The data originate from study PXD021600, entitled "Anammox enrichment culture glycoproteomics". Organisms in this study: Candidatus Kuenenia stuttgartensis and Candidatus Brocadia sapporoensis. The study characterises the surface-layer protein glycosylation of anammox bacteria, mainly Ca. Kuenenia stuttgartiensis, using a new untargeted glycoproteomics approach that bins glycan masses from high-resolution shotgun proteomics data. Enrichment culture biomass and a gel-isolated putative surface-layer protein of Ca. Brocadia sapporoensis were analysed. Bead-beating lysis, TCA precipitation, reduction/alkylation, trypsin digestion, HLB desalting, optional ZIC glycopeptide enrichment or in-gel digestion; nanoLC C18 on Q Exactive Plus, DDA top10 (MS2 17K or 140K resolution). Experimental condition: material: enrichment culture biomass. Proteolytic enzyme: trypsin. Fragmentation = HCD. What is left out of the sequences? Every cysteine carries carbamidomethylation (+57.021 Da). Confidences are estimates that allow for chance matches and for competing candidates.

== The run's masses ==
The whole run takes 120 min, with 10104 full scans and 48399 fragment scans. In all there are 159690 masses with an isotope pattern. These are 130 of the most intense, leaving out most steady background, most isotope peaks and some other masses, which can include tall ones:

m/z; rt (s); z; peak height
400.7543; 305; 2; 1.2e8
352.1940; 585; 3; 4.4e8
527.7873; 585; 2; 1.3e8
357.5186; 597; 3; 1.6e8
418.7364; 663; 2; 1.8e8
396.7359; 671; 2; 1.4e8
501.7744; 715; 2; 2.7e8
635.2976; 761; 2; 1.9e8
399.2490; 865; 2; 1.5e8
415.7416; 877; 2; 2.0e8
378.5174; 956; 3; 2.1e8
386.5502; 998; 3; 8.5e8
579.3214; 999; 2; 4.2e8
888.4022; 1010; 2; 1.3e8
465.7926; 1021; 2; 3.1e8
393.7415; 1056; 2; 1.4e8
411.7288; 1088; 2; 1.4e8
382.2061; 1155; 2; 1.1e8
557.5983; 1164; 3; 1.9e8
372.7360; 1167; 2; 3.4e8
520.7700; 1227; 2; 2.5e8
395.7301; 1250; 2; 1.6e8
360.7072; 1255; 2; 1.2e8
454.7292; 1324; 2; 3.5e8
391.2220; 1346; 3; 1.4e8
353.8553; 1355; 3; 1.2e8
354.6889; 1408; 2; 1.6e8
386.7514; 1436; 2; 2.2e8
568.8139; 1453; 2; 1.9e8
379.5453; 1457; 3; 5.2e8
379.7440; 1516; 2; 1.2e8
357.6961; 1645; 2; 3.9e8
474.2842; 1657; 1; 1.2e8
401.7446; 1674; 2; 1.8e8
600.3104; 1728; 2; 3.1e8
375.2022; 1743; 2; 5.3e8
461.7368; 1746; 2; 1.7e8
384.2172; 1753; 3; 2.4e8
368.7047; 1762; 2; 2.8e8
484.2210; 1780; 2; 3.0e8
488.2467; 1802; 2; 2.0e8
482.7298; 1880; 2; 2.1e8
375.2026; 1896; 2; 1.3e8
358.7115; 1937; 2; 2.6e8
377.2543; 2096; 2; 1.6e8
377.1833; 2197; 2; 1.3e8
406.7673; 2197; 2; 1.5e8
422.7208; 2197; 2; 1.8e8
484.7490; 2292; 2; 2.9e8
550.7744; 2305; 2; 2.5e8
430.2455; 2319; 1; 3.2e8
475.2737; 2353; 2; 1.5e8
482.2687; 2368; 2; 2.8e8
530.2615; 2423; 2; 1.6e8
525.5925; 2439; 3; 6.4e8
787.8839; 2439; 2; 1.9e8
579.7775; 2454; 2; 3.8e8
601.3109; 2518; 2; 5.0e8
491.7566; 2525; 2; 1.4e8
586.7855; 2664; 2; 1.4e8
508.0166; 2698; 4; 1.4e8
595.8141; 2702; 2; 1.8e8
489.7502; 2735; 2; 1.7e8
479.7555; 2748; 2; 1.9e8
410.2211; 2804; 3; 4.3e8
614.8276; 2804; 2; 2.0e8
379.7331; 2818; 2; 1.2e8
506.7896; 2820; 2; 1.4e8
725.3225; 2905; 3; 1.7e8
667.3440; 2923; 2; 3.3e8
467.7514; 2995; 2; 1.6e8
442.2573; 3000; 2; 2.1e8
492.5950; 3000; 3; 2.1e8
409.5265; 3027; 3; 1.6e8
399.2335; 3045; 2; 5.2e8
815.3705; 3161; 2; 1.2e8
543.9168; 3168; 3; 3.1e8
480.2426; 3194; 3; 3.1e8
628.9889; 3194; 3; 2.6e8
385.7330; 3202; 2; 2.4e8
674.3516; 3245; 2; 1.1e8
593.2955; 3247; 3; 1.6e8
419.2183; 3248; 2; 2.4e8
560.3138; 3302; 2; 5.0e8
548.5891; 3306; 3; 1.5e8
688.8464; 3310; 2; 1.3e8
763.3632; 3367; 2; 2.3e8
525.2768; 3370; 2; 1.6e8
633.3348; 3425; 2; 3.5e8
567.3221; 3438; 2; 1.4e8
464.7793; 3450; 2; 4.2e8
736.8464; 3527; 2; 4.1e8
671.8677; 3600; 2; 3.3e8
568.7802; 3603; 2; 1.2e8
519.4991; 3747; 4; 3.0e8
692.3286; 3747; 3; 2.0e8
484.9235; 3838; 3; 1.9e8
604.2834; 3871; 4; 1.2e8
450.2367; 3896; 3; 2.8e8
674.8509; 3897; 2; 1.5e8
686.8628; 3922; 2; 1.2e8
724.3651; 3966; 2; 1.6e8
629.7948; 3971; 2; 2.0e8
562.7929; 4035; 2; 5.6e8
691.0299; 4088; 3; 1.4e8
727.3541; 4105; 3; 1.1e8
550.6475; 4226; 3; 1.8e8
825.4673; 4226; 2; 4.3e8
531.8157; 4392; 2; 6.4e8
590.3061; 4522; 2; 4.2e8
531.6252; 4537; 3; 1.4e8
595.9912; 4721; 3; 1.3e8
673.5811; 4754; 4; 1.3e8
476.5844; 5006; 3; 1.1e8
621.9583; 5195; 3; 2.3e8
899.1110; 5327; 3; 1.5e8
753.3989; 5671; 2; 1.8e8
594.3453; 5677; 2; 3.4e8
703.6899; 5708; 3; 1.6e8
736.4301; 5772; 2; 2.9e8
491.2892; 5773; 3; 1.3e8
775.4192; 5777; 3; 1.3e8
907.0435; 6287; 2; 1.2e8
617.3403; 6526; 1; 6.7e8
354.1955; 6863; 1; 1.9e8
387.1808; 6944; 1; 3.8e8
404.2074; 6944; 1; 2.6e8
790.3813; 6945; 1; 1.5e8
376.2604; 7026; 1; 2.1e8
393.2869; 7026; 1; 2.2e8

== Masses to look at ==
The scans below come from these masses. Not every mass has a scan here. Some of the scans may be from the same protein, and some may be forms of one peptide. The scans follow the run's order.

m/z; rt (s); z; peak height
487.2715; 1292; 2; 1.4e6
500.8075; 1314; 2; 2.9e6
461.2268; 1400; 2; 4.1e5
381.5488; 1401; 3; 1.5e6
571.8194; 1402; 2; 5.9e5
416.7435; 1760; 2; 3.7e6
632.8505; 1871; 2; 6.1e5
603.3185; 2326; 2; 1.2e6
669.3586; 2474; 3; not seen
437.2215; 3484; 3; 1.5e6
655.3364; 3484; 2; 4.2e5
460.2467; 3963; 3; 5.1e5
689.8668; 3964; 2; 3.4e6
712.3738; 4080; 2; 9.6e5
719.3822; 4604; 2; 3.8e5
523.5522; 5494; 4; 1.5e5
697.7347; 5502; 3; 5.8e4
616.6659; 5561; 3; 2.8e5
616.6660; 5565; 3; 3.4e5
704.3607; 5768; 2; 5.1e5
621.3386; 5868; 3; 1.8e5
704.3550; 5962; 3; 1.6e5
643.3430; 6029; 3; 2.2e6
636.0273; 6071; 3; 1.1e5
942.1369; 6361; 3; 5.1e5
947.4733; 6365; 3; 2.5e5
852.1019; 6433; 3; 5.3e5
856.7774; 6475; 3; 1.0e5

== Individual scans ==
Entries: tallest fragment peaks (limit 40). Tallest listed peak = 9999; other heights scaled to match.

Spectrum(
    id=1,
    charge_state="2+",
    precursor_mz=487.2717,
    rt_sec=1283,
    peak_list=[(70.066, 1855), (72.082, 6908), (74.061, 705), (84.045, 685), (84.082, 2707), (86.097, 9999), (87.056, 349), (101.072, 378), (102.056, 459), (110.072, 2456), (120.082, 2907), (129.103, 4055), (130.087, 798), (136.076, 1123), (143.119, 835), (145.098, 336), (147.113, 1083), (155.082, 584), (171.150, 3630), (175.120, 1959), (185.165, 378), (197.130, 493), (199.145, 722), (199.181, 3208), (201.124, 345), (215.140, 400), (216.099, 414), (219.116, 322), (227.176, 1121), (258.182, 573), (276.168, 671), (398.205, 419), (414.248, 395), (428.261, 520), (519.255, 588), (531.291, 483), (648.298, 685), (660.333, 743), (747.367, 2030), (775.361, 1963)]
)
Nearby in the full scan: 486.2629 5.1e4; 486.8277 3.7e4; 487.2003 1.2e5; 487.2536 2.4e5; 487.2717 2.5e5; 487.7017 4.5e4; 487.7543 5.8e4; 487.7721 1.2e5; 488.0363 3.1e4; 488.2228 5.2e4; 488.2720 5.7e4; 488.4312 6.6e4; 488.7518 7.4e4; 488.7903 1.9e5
Top hit: IIVENETR, probability 98%
Peak assignments: 175.120 y1, 276.168 y2, 519.255 y4, 648.298 y5, 747.367 y6, 227.176 b2, 199.181 a2, 72.082 V immonium, 74.061 T immonium, 84.045 E-H2O immonium, 86.097 L/I immonium, 87.056 N immonium, 102.056 E immonium

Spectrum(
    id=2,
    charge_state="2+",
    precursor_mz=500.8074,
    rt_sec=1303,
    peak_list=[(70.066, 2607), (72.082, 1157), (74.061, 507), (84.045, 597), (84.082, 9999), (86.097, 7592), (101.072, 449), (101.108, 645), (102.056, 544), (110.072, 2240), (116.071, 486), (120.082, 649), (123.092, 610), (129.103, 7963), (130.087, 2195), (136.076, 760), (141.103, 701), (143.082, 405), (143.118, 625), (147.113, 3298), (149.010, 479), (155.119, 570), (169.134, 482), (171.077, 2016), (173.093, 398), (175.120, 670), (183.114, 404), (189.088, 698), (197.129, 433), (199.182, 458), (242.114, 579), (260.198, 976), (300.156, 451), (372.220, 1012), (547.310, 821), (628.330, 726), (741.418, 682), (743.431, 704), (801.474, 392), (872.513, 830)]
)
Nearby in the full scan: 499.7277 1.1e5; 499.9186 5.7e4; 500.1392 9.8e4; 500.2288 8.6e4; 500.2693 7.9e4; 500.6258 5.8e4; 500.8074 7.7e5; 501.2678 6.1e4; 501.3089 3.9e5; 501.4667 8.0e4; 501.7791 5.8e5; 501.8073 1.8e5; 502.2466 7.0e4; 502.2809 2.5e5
Top hit: KAEGELLIK, probability 99%
Peak assignments: 147.113 y1, 260.198 y2, 801.474 y7, 872.513 y8, 628.330 b6, 741.418 b7, 129.103 y1-H2O, 130.087 y1-NH3, 183.114 b2-NH3, 101.108 a1, 300.156 internal-GEL, 84.045 E-H2O immonium, 84.082 K-NH3 immonium, 86.097 L/I immonium, 102.056 E immonium

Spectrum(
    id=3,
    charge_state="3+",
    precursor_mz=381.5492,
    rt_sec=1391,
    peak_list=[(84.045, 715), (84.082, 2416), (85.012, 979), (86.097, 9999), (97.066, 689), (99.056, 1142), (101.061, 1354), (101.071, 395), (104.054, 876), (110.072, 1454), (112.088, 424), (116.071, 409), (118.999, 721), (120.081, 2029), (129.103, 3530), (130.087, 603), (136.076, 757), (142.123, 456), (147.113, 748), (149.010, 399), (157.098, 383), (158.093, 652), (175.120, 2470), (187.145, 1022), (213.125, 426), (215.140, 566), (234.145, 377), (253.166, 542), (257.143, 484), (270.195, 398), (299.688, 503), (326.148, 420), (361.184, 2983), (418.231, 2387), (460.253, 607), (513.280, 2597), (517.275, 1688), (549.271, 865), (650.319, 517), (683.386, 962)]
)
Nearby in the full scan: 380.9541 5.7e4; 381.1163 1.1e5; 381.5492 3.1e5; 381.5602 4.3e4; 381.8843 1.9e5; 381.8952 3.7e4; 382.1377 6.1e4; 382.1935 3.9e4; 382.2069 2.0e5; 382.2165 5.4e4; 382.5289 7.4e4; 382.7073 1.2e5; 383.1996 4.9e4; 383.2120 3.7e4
Top hit: LRQDLGVGER, probability 98%
Peak assignments: 175.120 y1, 361.184 y3, 460.253 y4, 517.275 y5, 270.195 b2, 513.280 b4, 257.143 b4^2, 683.386 b6, 158.093 y1-NH3, 253.166 b2-NH3, 129.103 internal-GV-CO, 157.098 internal-GV, 84.045 E-H2O immonium, 86.097 L/I immonium, 101.071 Q immonium, 112.088 R-NH3 immonium

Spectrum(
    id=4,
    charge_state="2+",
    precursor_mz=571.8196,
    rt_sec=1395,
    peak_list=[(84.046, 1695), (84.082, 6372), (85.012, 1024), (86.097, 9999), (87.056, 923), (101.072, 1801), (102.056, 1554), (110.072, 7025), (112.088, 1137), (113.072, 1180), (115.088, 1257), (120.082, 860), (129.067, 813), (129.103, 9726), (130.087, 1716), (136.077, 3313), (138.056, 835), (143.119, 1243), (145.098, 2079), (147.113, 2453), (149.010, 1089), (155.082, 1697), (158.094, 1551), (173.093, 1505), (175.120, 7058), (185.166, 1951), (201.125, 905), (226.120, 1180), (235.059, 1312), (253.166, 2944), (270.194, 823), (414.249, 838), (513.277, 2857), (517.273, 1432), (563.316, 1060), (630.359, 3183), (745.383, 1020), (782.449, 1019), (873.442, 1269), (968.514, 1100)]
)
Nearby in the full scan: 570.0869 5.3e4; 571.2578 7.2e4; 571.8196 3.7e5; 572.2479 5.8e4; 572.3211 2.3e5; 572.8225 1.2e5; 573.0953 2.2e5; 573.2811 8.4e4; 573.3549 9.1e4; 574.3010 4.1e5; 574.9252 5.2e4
The same neutral mass as scan 3, in a different charge state and at about the same time. The peaks in common include that scan's b2, b4, y1 and y5.
Top hit: LRQDLGVGER, probability 98%
Peak assignments: 175.120 y1, 517.273 y5, 630.359 y6, 745.383 y7, 873.442 y8, 270.194 b2, 513.277 b4, 782.449 b7, 968.514 b9, 158.094 y1-NH3, 253.166 b2-NH3, 84.046 E-H2O immonium, 86.097 L/I immonium, 101.072 Q immonium, 102.056 E immonium, 112.088 R-NH3 immonium

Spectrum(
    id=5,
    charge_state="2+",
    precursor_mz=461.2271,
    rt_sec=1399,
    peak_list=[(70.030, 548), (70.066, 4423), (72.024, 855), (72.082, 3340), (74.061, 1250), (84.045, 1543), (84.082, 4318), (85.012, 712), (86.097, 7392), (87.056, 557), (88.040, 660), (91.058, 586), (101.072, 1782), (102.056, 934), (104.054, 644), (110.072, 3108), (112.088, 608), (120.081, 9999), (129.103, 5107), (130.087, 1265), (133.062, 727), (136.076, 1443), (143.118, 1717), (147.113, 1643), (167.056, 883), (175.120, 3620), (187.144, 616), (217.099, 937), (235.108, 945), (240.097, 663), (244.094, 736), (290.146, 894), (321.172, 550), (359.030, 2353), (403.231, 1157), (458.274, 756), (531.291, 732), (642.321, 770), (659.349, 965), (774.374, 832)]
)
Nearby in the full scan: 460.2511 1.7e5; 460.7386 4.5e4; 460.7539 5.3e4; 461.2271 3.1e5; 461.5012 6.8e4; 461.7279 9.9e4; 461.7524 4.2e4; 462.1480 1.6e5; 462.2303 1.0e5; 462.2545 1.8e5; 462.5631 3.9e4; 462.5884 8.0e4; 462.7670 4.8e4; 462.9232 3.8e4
Top hit: FDQQLDR, probability 99%
Peak assignments: 175.120 y1, 290.146 y2, 403.231 y3, 531.291 y4, 659.349 y5, 774.374 y6, 642.321 y5-NH3, 321.172 y5-H2O^2, 235.108 a2, 84.045 Q-NH3 immonium, 86.097 L/I immonium, 88.040 D immonium, 101.072 Q immonium, 112.088 R-NH3 immonium, 120.081 F immonium

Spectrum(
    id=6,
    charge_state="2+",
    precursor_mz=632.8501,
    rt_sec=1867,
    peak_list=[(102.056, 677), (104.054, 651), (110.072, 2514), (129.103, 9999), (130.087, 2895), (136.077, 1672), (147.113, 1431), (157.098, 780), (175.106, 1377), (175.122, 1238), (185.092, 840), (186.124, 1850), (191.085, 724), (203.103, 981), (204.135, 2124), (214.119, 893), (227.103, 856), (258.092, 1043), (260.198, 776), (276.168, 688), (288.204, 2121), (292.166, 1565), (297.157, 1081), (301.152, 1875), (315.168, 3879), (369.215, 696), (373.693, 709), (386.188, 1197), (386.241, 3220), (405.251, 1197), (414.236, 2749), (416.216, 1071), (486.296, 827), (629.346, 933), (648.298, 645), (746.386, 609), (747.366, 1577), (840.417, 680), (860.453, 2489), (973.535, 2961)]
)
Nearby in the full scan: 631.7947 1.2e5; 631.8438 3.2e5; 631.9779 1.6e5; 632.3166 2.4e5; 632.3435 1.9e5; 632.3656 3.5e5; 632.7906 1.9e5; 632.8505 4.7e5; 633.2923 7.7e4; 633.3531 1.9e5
Relative to scan 1, this peptide measures about 291.16 Da heavier. Shared peaks include that scan's y1, y2, y5 and y6.
Top hit: YKIIVENETR, probability 99%
Peak assignments: 175.122 y1, 276.168 y2, 648.298 y5, 747.366 y6, 860.453 y7, 973.535 y8, 292.166 b2, 405.251 b3, 102.056 E immonium, 136.077 Y immonium

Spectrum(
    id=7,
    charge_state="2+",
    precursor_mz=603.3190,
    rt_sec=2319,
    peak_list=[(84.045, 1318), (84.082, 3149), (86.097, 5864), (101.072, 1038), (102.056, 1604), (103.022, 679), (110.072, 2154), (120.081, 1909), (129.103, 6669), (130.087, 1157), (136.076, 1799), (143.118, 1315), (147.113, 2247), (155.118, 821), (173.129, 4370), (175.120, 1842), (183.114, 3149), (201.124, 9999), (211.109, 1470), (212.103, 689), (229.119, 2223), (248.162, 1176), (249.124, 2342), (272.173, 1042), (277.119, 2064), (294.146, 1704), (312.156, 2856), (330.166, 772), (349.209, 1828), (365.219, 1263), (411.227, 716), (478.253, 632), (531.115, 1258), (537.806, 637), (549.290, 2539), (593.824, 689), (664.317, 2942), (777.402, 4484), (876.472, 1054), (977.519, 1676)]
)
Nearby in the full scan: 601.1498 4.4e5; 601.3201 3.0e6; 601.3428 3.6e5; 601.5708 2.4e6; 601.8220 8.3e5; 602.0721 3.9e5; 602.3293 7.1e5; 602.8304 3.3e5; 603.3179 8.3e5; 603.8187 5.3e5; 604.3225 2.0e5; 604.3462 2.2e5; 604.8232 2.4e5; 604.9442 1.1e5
Top hit: EVTVLDAETTK, probability 99%
Peak assignments: 147.113 y1, 248.162 y2, 349.209 y3, 478.253 y4, 549.290 y5, 664.317 y6, 777.402 y7, 876.472 y8, 977.519 y9, 229.119 b2, 330.166 b3, 129.103 y1-H2O, 130.087 y1-NH3, 211.109 b2-H2O, 312.156 b3-H2O, 411.227 b4-H2O, 102.056 a1, 201.124 a2, 84.045 E-H2O immonium, 84.082 K-NH3 immonium, 86.097 L/I immonium

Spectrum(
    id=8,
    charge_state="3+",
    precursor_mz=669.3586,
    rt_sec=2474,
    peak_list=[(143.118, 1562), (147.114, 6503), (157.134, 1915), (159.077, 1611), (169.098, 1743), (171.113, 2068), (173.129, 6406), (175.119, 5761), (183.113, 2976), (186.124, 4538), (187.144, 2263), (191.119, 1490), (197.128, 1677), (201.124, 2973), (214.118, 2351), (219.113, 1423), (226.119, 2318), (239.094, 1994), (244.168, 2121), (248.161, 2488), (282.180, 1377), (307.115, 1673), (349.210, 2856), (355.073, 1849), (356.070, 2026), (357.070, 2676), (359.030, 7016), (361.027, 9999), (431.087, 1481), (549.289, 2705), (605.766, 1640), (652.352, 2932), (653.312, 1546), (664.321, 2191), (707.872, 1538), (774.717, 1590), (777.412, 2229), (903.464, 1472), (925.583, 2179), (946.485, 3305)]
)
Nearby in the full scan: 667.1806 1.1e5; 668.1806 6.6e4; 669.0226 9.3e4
Top hit: ISADKEREVTVLDAETTK selected as M+1, probability 90%
Peak assignments: 147.114 y1, 248.161 y2, 349.210 y3, 549.289 y5, 664.321 y6, 777.412 y7, 946.485 y17^2, 201.124 b2, 183.113 b2-H2O, 173.129 a2, 244.168 a3

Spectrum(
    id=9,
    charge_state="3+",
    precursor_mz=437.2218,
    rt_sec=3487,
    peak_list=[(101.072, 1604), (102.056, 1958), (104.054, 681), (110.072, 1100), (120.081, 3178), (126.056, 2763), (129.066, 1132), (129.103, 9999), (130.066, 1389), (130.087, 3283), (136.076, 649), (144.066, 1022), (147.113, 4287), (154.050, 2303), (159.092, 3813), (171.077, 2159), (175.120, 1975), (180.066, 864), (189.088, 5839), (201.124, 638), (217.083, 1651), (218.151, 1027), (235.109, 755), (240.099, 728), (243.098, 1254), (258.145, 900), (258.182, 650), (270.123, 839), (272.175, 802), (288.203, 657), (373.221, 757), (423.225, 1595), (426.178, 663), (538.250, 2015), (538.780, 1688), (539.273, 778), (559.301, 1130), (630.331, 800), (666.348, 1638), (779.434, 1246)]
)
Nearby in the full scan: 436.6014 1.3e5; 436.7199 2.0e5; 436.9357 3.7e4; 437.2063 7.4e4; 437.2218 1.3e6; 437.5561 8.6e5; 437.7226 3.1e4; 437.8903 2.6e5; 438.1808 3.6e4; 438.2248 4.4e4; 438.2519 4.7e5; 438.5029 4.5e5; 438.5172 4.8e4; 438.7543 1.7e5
Top hit: SEQWLKDFEK, probability 99%
Peak assignments: 147.113 y1, 423.225 y3, 538.250 y4, 666.348 y5, 779.434 y6, 217.083 b2, 129.103 y1-H2O, 130.087 y1-NH3, 258.145 y2-H2O, 538.780 y8-NH3^2, 189.088 a2, 101.072 Q immonium, 102.056 E immonium, 120.081 F immonium, 159.092 W immonium

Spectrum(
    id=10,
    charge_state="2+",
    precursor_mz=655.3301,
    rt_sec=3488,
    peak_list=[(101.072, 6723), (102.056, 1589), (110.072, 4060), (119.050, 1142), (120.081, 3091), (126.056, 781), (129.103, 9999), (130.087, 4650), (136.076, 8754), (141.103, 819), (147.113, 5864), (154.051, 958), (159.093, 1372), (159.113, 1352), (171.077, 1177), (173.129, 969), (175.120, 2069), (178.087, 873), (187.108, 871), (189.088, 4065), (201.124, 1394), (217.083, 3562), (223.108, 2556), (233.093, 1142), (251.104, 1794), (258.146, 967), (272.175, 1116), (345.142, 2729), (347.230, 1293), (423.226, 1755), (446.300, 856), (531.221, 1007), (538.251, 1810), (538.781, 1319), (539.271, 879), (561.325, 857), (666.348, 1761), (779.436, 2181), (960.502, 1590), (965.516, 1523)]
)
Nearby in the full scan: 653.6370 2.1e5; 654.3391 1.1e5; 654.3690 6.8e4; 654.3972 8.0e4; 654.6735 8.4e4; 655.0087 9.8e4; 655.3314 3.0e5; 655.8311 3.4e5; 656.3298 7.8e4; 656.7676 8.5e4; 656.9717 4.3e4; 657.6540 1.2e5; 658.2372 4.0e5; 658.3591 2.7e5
The same neutral mass as scan 9, at another charge and at about the same time. The peaks in common include that scan's b2, y1, y3, y4, y5 and y6.
Top hit: SEQWLKDFEK, probability 99%
Peak assignments: 147.113 y1, 423.226 y3, 538.251 y4, 666.348 y5, 779.436 y6, 965.516 y7, 217.083 b2, 345.142 b3, 531.221 b4, 129.103 y1-H2O, 130.087 y1-NH3, 258.146 y2-H2O, 538.781 y8-NH3^2, 189.088 a2, 101.072 Q immonium, 102.056 E immonium, 120.081 F immonium, 159.093 W immonium
Probable co-eluting peptide: YSVGDQVDVSIK/2 at m/z 655.34, with 251.104 b2, 347.230 y3, 446.300 y4, 561.325 y5, 960.502 y9

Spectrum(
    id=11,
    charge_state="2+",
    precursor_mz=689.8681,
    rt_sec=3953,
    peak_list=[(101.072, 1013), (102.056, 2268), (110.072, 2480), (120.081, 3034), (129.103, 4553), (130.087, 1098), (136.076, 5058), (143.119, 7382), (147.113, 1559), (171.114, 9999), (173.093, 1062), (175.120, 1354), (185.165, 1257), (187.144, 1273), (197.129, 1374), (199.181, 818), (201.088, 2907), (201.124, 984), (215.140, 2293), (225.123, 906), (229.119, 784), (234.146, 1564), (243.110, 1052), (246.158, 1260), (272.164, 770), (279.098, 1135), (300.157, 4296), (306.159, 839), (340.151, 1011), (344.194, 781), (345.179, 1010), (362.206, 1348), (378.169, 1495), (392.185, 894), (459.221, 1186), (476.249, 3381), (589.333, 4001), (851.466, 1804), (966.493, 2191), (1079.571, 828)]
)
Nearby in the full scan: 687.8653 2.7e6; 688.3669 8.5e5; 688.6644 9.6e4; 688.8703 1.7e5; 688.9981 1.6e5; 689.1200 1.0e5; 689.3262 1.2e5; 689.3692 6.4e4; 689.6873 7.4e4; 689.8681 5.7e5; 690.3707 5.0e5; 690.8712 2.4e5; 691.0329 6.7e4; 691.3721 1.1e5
Top hit: VAELDYVLNQSK, probability 99%
Peak assignments: 147.113 y1, 234.146 y2, 362.206 y3, 476.249 y4, 589.333 y5, 851.466 y7, 966.493 y8, 1079.571 y9, 171.114 b2, 300.157 b3, 129.103 y1-H2O, 130.087 y1-NH3, 344.194 y3-H2O, 345.179 y3-NH3, 459.221 y4-NH3, 143.119 a2, 272.164 a3, 173.093 internal-AE-CO, 201.088 internal-AE, 201.124 internal-LD-CO, 229.119 internal-LD, 243.110 internal-NQ, 279.098 internal-DY, 378.169 internal-DYV, 392.185 internal-LDY, 101.072 Q immonium, 102.056 E immonium, 136.076 Y immonium

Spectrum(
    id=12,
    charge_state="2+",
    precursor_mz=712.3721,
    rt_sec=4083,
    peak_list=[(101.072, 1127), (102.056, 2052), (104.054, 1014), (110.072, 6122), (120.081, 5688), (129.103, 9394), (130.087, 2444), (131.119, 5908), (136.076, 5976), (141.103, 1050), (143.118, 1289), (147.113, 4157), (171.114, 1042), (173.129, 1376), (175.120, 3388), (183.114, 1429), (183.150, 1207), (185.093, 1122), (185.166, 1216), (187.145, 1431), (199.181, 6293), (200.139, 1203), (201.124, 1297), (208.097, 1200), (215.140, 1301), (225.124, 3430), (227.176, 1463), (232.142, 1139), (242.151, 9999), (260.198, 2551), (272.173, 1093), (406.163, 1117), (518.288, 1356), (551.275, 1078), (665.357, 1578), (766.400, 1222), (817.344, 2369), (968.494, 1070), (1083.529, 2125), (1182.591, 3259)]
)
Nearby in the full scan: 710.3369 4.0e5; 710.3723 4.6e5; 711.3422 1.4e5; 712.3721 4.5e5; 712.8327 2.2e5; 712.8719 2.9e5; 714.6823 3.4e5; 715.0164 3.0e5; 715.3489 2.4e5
Top hit: IQVDTTTFEEIK, probability 99%
Peak assignments: 147.113 y1, 260.198 y2, 518.288 y4, 665.357 y5, 766.400 y6, 968.494 y8, 1083.529 y9, 1182.591 y10, 242.151 b2, 129.103 y1-H2O, 130.087 y1-NH3, 225.124 b2-NH3, 406.163 internal-FEE, 101.072 Q immonium, 102.056 E immonium, 120.081 F immonium

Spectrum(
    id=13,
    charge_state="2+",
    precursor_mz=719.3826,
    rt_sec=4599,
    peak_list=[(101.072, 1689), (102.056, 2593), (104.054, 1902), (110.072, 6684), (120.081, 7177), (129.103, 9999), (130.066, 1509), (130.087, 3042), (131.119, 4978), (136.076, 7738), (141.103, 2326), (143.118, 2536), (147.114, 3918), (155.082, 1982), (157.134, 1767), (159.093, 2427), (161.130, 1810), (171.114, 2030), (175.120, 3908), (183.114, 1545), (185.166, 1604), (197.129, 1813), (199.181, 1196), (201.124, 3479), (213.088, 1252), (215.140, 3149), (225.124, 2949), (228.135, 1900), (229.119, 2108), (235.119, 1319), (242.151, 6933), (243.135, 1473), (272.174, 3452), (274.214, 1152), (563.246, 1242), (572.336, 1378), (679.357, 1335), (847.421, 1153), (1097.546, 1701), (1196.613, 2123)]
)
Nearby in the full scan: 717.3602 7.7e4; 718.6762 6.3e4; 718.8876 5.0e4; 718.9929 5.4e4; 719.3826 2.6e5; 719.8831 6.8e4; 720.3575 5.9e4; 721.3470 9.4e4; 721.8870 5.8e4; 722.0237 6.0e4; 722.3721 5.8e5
Top hit: unidentified

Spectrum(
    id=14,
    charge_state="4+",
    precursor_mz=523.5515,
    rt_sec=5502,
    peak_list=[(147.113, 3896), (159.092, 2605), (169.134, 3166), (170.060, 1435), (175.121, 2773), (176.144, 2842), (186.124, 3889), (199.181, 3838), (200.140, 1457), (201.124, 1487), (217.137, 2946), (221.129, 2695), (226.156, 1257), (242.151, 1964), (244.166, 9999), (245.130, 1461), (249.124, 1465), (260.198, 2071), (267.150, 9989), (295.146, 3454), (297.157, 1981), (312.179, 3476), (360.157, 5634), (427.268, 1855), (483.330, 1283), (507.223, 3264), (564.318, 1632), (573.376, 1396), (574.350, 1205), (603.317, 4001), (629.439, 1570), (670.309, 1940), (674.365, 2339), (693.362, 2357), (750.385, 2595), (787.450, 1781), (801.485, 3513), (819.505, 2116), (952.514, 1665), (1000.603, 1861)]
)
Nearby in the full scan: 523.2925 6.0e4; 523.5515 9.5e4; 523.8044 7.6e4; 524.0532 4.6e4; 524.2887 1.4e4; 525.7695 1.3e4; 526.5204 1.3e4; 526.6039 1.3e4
Top hit: GKIQVDTTTFEEIKQLLK, probability 90%
Peak assignments: 147.113 y1, 260.198 y2, 629.439 y5, 1000.603 y8, 574.350 y9^2, 186.124 b2, 427.268 b4, 483.330 y4-H2O, 312.179 b6-H2O^2

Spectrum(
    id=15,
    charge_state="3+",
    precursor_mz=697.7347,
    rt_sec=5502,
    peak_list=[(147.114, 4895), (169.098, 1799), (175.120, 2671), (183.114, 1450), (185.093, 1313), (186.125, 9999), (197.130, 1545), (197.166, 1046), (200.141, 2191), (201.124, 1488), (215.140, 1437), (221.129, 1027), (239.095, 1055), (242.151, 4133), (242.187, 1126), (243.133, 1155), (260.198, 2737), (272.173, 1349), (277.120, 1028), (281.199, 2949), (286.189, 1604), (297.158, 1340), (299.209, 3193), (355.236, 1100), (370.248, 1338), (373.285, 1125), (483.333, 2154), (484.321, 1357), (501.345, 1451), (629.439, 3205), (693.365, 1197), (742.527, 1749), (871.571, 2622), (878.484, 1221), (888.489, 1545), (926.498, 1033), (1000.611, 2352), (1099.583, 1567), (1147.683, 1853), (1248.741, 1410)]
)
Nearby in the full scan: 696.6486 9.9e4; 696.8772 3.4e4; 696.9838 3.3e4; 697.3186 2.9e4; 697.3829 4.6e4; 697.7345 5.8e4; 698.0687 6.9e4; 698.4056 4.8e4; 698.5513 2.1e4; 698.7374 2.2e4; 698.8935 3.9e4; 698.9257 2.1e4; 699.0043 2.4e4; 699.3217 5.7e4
The same neutral mass as scan 14, in a different charge state and at about the same time. Recurring here: that scan's b2, y1, y2, y5 and y8.
Top hit: GKIQVDTTTFEEIKQLLK, probability 99%
Peak assignments: 147.114 y1, 260.198 y2, 373.285 y3, 501.345 y4, 629.439 y5, 742.527 y6, 871.571 y7, 1000.611 y8, 1147.683 y9, 1248.741 y10, 186.125 b2, 299.209 b3, 242.187 y2-H2O, 483.333 y4-H2O, 484.321 y4-NH3, 888.489 y15-NH3^2, 169.098 b2-NH3, 281.199 b3-H2O, 926.498 b9-H2O, 242.151 internal-IQ, 277.120 internal-FE, 355.236 internal-QLL, 370.248 internal-KIQ

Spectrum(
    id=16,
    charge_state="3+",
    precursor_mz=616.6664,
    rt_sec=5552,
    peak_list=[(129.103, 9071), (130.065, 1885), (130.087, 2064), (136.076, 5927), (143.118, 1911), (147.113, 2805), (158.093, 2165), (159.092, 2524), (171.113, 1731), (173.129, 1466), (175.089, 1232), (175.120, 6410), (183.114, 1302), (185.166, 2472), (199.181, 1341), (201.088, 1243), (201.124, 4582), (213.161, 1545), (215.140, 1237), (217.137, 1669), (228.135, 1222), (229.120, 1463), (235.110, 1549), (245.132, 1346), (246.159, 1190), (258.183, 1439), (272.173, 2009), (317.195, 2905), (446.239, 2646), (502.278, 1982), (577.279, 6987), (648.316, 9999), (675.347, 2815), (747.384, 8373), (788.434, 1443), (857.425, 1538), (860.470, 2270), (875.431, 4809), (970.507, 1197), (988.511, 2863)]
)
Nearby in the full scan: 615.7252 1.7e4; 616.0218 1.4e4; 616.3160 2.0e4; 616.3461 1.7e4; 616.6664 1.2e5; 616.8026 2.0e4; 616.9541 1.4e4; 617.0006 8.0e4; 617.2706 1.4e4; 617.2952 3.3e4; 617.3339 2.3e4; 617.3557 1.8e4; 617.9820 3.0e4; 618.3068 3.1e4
Top hit: EAIKGFGGDIIVAMEAAR, probability 99%
Peak assignments: 175.120 y1, 246.159 y2, 317.195 y3, 446.239 y4, 577.279 y5, 648.316 y6, 747.384 y7, 860.470 y8, 675.347 y13^2, 201.088 b2, 875.431 b9, 988.511 b10, 158.093 y1-NH3, 857.425 b9-H2O, 970.507 b10-H2O, 143.118 internal-VA-CO, 171.113 internal-VA, 185.166 internal-IV-CO, 201.124 internal-DI-CO, 213.161 internal-IV, 229.120 internal-DI

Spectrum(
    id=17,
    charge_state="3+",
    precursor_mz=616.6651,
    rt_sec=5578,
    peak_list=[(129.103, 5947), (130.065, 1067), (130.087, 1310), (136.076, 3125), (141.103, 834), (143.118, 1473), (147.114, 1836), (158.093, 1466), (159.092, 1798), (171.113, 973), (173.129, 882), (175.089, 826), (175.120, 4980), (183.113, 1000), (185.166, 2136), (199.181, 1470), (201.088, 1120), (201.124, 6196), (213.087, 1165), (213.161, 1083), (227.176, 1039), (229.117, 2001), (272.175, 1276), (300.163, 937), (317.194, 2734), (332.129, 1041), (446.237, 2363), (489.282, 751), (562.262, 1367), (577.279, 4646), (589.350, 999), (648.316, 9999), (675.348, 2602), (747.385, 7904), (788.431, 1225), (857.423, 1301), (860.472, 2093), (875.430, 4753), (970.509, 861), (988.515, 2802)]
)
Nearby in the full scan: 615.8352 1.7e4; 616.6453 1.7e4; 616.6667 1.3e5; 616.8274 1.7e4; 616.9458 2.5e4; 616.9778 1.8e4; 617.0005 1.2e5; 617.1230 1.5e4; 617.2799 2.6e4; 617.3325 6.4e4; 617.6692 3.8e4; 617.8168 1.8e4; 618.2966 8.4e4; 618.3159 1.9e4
The same precursor as scan 16 and at about the same time. The peaks in common include that scan's y1, y3, y4, y5, y6, y7, y8 and y13^2.
Top hit: EAIKGFGGDIIVAMEAAR, probability 99%
Peak assignments: 175.120 y1, 317.194 y3, 446.237 y4, 577.279 y5, 648.316 y6, 747.385 y7, 860.472 y8, 675.348 y13^2, 201.088 b2, 875.430 b9, 988.515 b10, 158.093 y1-NH3, 857.423 b9-H2O, 970.509 b10-H2O, 143.118 internal-VA-CO, 171.113 internal-VA, 185.166 internal-IV-CO, 199.181 internal-II-CO, 201.124 internal-DI-CO, 213.161 internal-IV, 227.176 internal-II, 229.117 internal-DI, 332.129 internal-AME

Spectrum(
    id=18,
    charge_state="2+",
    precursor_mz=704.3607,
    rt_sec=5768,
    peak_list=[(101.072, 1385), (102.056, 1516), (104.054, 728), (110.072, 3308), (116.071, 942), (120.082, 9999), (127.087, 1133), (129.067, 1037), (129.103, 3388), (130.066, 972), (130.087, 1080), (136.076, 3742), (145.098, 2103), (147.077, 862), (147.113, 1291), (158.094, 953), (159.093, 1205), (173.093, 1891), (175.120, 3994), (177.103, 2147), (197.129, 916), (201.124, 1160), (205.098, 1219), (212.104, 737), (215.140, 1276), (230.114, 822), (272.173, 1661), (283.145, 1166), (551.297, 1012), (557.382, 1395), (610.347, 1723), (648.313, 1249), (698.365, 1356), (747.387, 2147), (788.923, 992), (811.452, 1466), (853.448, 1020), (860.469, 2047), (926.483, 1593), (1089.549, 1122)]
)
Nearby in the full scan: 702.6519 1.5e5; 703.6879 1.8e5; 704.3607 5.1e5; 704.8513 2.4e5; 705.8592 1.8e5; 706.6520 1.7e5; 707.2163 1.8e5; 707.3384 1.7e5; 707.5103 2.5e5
Top hit: GFGGDIIVAMEAAR selected as M+1, probability 85%
Peak assignments: 175.120 y1, 648.313 y6, 747.387 y7, 860.469 y8, 205.098 b2, 158.094 y1-NH3, 177.103 a2, 102.056 E immonium, 104.054 M immonium, 120.082 F immonium

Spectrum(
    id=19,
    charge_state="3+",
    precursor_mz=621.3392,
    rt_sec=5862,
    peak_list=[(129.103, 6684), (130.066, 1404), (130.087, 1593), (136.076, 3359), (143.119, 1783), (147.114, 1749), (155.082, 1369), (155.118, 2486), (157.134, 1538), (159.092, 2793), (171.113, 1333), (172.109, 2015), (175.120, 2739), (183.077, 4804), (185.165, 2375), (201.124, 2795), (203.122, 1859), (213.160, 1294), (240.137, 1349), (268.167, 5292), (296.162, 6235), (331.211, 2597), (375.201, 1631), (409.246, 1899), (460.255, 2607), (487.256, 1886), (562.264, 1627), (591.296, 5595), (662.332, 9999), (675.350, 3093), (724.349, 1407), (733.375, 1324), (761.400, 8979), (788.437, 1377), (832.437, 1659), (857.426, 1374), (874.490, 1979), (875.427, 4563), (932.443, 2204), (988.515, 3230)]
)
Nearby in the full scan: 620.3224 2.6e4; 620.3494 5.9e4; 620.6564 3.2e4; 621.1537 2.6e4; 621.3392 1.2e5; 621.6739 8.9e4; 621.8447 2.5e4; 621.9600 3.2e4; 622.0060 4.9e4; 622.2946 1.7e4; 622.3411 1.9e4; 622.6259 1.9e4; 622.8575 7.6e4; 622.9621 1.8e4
Top hit: EAIKGFGGDIIVAME[Methyl]AAR, probability 25% / EAIKGFGGDIIVAMEAAR[Methyl], probability 10%
Peak assignments (best match): 175.120 y1, 460.255 y4, 591.296 y5, 662.332 y6, 761.400 y7, 874.490 y8, 875.427 b9, 988.515 b10, 183.077 b2-H2O, 296.162 b3-H2O, 857.426 b9-H2O, 143.119 internal-VA-CO, 171.113 internal-VA, 185.165 internal-IV-CO, 213.160 internal-IV

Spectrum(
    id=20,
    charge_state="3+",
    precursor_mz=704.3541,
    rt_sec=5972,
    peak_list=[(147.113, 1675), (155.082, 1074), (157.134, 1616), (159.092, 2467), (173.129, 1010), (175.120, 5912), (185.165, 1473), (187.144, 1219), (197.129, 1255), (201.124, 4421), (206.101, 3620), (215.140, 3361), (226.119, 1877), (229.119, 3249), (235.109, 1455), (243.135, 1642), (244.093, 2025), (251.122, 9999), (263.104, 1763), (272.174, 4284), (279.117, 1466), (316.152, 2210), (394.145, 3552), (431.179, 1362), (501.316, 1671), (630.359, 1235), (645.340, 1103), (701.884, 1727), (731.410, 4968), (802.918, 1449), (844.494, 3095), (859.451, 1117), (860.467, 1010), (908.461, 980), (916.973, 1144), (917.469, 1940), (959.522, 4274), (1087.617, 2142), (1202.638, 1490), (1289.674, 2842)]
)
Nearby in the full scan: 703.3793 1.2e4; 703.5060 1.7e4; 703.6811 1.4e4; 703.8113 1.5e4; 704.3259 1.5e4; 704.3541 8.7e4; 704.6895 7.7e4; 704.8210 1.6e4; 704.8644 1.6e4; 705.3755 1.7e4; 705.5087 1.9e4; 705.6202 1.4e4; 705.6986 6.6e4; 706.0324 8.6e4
Top hit: MFDLSDLSDKDITENLVR, probability 99%
Peak assignments: 175.120 y1, 501.316 y4, 630.359 y5, 731.410 y6, 844.494 y7, 959.522 y8, 1087.617 y9, 1202.638 y10, 1289.674 y11, 645.340 y11^2, 701.884 y12^2, 802.918 y14^2, 859.451 y15^2, 916.973 y16^2, 279.117 b2, 394.145 b3, 908.461 y16-NH3^2, 251.122 a2, 173.129 internal-LS-CO, 187.144 internal-IT-CO, 197.129 internal-IT-H2O, 201.124 internal-LS, 215.140 internal-IT, 229.119 internal-DL, 235.109 internal-FD-CO, 244.093 internal-EN, 263.104 internal-FD, 316.152 internal-DLS, 431.179 internal-DLSD, 917.469 y16^2 M+1

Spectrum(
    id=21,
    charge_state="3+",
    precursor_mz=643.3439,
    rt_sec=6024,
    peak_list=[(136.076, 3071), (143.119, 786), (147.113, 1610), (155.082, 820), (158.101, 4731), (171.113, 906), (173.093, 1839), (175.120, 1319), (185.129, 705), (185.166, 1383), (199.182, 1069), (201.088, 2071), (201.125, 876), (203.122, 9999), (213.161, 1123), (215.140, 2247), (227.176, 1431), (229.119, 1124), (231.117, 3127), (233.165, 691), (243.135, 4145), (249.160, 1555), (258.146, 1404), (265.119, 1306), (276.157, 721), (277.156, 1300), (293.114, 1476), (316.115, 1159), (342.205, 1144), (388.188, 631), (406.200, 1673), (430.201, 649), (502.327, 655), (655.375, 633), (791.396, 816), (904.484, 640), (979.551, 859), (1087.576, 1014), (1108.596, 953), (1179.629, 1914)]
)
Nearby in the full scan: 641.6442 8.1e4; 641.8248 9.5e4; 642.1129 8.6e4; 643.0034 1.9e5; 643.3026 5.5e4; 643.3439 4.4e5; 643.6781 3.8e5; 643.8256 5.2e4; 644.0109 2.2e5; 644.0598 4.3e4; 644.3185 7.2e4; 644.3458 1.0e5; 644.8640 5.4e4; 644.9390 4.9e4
Top hit: MVIEYLAEADKYLIEK, probability 90%
Peak assignments: 147.113 y1, 276.157 y2, 502.327 y4, 979.551 y8, 1108.596 y9, 1179.629 y10, 231.117 b2, 258.146 y2-H2O, 203.122 a2, 316.115 internal-EAD, 342.205 internal-VIE, 388.188 internal-IEY-H2O, 406.200 internal-IEY, 136.076 Y immonium

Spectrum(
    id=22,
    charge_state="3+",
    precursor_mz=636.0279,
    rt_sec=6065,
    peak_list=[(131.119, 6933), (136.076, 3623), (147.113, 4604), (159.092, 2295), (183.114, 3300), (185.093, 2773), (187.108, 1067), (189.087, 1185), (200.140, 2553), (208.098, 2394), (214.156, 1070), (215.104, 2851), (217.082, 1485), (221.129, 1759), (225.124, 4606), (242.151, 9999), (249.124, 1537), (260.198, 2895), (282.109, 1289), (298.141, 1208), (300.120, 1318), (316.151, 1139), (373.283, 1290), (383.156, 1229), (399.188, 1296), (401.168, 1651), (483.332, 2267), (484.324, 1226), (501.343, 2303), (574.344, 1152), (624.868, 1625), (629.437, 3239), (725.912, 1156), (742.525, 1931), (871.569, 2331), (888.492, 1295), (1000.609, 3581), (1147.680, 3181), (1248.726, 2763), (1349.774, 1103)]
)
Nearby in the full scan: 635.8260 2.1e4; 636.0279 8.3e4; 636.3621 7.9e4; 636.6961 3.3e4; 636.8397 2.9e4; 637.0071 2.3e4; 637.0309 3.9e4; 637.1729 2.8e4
Relative to scan 14, this peptide measures about 185.12 Da lighter. The peaks in common include scan 14's y1, y2, y5, y8 and y9^2. Moved by the same mass: scan 14's b4 to 242.151 (b2 here).
Top hit: IQVDTTTFEEIKQLLK, probability 99%
Peak assignments: 147.113 y1, 260.198 y2, 373.283 y3, 501.343 y4, 629.437 y5, 742.525 y6, 871.569 y7, 1000.609 y8, 1147.680 y9, 574.344 y9^2, 1248.726 y10, 624.868 y10^2, 1349.774 y11, 725.912 y12^2, 242.151 b2, 483.332 y4-H2O, 225.124 b2-NH3, 214.156 a2, 187.108 internal-VD-CO, 189.087 internal-DT-CO, 215.104 internal-VD, 217.082 internal-DT, 221.129 internal-TF-CO, 249.124 internal-TF, 298.141 internal-VDT-H2O, 316.151 internal-VDT

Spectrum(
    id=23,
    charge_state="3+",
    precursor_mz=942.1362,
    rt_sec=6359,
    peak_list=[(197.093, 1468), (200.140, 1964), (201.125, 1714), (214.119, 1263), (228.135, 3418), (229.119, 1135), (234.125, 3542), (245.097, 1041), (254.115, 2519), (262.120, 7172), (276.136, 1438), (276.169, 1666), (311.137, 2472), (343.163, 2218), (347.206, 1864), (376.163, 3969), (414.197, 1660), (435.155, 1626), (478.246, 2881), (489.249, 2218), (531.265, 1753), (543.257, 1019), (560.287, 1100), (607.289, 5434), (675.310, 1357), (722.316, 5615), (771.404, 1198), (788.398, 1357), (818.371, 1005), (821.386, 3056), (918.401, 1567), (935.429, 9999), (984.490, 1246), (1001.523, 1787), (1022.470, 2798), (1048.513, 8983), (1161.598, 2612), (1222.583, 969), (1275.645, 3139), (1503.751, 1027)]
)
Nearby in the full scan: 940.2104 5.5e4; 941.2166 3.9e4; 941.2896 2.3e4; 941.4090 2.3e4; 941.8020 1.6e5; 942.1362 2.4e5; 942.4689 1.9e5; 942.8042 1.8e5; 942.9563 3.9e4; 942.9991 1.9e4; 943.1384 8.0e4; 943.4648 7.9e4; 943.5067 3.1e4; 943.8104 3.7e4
Top hit: NFNLADINVSTMDLNLLNVDEMATR selected as M+1, probability 99%
Peak assignments: 276.169 y2, 347.206 y3, 478.246 y4, 607.289 y5, 722.316 y6, 821.386 y7, 935.429 y8, 1048.513 y9, 1161.598 y10, 1275.645 y11, 1503.751 y13, 262.120 b2, 376.163 b3, 489.249 b4, 560.287 b5, 675.310 b6, 788.398 b7, 918.401 y8-NH3, 543.257 b5-NH3, 984.490 b9-NH3, 234.125 a2, 200.140 internal-NL-CO, 201.125 internal-DI-CO, 214.119 internal-NV, 228.135 internal-NL, 229.119 internal-DI, 343.163 internal-DIN, 414.197 internal-NLAD, 435.155 internal-STMD

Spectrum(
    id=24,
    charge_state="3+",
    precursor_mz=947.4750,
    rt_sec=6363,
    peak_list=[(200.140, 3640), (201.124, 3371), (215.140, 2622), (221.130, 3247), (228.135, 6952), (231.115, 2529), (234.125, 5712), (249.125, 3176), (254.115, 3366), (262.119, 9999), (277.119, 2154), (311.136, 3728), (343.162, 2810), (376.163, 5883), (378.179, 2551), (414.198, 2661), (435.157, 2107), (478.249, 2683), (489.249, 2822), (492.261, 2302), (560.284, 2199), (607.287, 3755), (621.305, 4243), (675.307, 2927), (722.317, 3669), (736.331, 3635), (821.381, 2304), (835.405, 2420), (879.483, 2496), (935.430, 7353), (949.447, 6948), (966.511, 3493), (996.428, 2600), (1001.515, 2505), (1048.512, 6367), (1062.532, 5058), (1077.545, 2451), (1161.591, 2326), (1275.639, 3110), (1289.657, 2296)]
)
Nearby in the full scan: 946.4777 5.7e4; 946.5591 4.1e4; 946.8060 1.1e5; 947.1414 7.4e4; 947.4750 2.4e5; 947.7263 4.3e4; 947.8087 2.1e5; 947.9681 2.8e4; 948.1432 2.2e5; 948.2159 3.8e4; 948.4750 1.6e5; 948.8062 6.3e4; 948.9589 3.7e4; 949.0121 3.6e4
Top hit: NFNLADINVSTM[Oxidation]DLNLLNVDEMATR selected as M+1, probability 90%
Peak assignments: 478.249 y4, 607.287 y5, 722.317 y6, 821.381 y7, 935.430 y8, 1048.512 y9, 1161.591 y10, 1275.639 y11, 262.119 b2, 376.163 b3, 489.249 b4, 560.284 b5, 675.307 b6, 1001.515 b9, 231.115 y4-NH3^2, 234.125 a2, 200.140 internal-NL-CO, 228.135 internal-NL, 343.162 internal-DIN, 414.198 internal-NLAD

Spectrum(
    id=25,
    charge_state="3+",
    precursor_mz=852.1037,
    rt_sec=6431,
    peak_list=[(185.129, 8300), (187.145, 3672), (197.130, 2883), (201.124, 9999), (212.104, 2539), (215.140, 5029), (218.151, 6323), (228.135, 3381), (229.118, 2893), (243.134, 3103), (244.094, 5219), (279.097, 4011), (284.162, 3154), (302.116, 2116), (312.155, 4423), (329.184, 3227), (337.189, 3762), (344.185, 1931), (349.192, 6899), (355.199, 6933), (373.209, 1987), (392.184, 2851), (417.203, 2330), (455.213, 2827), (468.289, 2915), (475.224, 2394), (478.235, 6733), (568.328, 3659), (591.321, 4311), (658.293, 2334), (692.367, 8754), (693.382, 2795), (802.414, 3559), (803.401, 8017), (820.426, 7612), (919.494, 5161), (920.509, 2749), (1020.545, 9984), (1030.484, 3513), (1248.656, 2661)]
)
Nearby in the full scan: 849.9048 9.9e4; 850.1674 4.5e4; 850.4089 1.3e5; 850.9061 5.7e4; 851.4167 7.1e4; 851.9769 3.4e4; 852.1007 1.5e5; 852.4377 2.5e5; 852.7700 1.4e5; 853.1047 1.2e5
Top hit: AISTIDQWDLYDITVQTLEMAK, probability 99%
Peak assignments: 218.151 y2, 349.192 y3, 478.235 y4, 591.321 y5, 692.367 y6, 820.426 y7, 919.494 y8, 1020.545 y9, 1248.656 y11, 185.129 b2, 373.209 b4, 1030.484 b9, 201.124 y2-NH3, 802.414 y7-H2O, 803.401 y7-NH3, 355.199 b4-H2O, 187.145 internal-TI-CO, 197.130 internal-TI-H2O, 215.140 internal-TI, 228.135 internal-VQ, 229.118 internal-ID, 243.134 internal-LE, 244.094 internal-DQ, 279.097 internal-YD, 302.116 internal-WD, 329.184 internal-TVQ, 344.185 internal-TLE, 392.184 internal-DLY, 417.203 internal-STID, 475.224 internal-TLEM

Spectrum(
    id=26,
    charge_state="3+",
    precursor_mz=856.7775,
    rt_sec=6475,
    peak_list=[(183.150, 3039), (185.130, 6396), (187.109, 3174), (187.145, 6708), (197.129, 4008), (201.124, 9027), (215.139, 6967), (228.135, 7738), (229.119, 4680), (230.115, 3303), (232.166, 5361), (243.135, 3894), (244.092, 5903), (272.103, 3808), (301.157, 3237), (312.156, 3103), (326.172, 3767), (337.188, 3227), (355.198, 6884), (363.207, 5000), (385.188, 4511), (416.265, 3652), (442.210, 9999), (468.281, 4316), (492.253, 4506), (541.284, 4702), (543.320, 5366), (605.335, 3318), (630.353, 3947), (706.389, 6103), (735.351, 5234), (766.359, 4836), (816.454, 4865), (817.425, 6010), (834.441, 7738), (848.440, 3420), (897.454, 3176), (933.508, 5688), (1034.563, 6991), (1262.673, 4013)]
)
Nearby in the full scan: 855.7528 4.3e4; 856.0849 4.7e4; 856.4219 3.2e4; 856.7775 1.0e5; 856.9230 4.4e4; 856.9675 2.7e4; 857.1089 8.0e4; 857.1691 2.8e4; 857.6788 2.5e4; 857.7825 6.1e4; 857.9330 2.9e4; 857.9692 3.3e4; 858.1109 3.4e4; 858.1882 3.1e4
Top hit: no confident match

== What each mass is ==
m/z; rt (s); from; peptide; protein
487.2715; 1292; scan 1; IIVENETR; SPFH domain / Band 7 family protein (Q1PZW5)
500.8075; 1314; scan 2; KAEGELLIK; SPFH domain / Band 7 family protein (Q1PZW5)
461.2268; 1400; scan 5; FDQQLDR; SPFH domain / Band 7 family protein (Q1PZW5)
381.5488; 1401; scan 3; LRQDLGVGER; SPFH domain / Band 7 family protein (Q1PZW5)
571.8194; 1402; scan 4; LRQDLGVGER; SPFH domain / Band 7 family protein (Q1PZW5)
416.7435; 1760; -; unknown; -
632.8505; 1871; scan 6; YKIIVENETR; SPFH domain / Band 7 family protein (Q1PZW5)
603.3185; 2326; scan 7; EVTVLDAETTK; SPFH domain / Band 7 family protein (Q1PZW5)
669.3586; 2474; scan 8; ISADKEREVTVLDAETTK selected as M+1; SPFH domain / Band 7 family protein (Q1PZW5)
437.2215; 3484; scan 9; SEQWLKDFEK; SPFH domain / Band 7 family protein (Q1PZW5)
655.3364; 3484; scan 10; SEQWLKDFEK; SPFH domain / Band 7 family protein (Q1PZW5)
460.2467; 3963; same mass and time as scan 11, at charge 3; VAELDYVLNQSK; SPFH domain / Band 7 family protein (Q1PZW5)
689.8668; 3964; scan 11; VAELDYVLNQSK; SPFH domain / Band 7 family protein (Q1PZW5)
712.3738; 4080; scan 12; IQVDTTTFEEIK; SPFH domain / Band 7 family protein (Q1PZW5)
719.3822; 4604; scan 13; unknown; -
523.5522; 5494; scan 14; GKIQVDTTTFEEIKQLLK; SPFH domain / Band 7 family protein (Q1PZW5)
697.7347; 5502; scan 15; GKIQVDTTTFEEIKQLLK; SPFH domain / Band 7 family protein (Q1PZW5)
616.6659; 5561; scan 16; EAIKGFGGDIIVAMEAAR; SPFH domain / Band 7 family protein (Q1PZW5)
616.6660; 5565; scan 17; EAIKGFGGDIIVAMEAAR; SPFH domain / Band 7 family protein (Q1PZW5)
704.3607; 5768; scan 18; GFGGDIIVAMEAAR selected as M+1; SPFH domain / Band 7 family protein (Q1PZW5)
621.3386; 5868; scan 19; EAIKGFGGDIIVAME[Methyl]AAR (only a guess); SPFH domain / Band 7 family protein (Q1PZW5), if the peptide is right
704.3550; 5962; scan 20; MFDLSDLSDKDITENLVR; Helicase C-terminal domain-containing protein (Q1PVL5)
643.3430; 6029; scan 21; MVIEYLAEADKYLIEK; SPFH domain / Band 7 family protein (Q1PZW5)
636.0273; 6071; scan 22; IQVDTTTFEEIKQLLK; SPFH domain / Band 7 family protein (Q1PZW5)
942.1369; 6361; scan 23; NFNLADINVSTMDLNLLNVDEMATR selected as M+1; SPFH domain / Band 7 family protein (Q1PZW5)
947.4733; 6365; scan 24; NFNLADINVSTM[Oxidation]DLNLLNVDEMATR selected as M+1; SPFH domain / Band 7 family protein (Q1PZW5)
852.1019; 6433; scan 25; AISTIDQWDLYDITVQTLEMAK; SPFH domain / Band 7 family protein (Q1PZW5)
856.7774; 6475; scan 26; unknown; -

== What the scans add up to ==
- Scans 1, 2, 3, 4, 5, 6, 7, 8, 9, 10, 11, 12, 14, 15, 16, 17, 18, 21, 22, 23, 24 and 25: 17 peptides of SPFH domain / Band 7 family protein (KsCSTR_06140, Q1PZW5, Kuenenia stuttgartiensis). These scans cover residues 64-85, 126-145, 198-204, 211-222, 246-279, 291-299, 311-353, 361-378 and 391-400 of its 411 residues. Scan 19 may belong here too.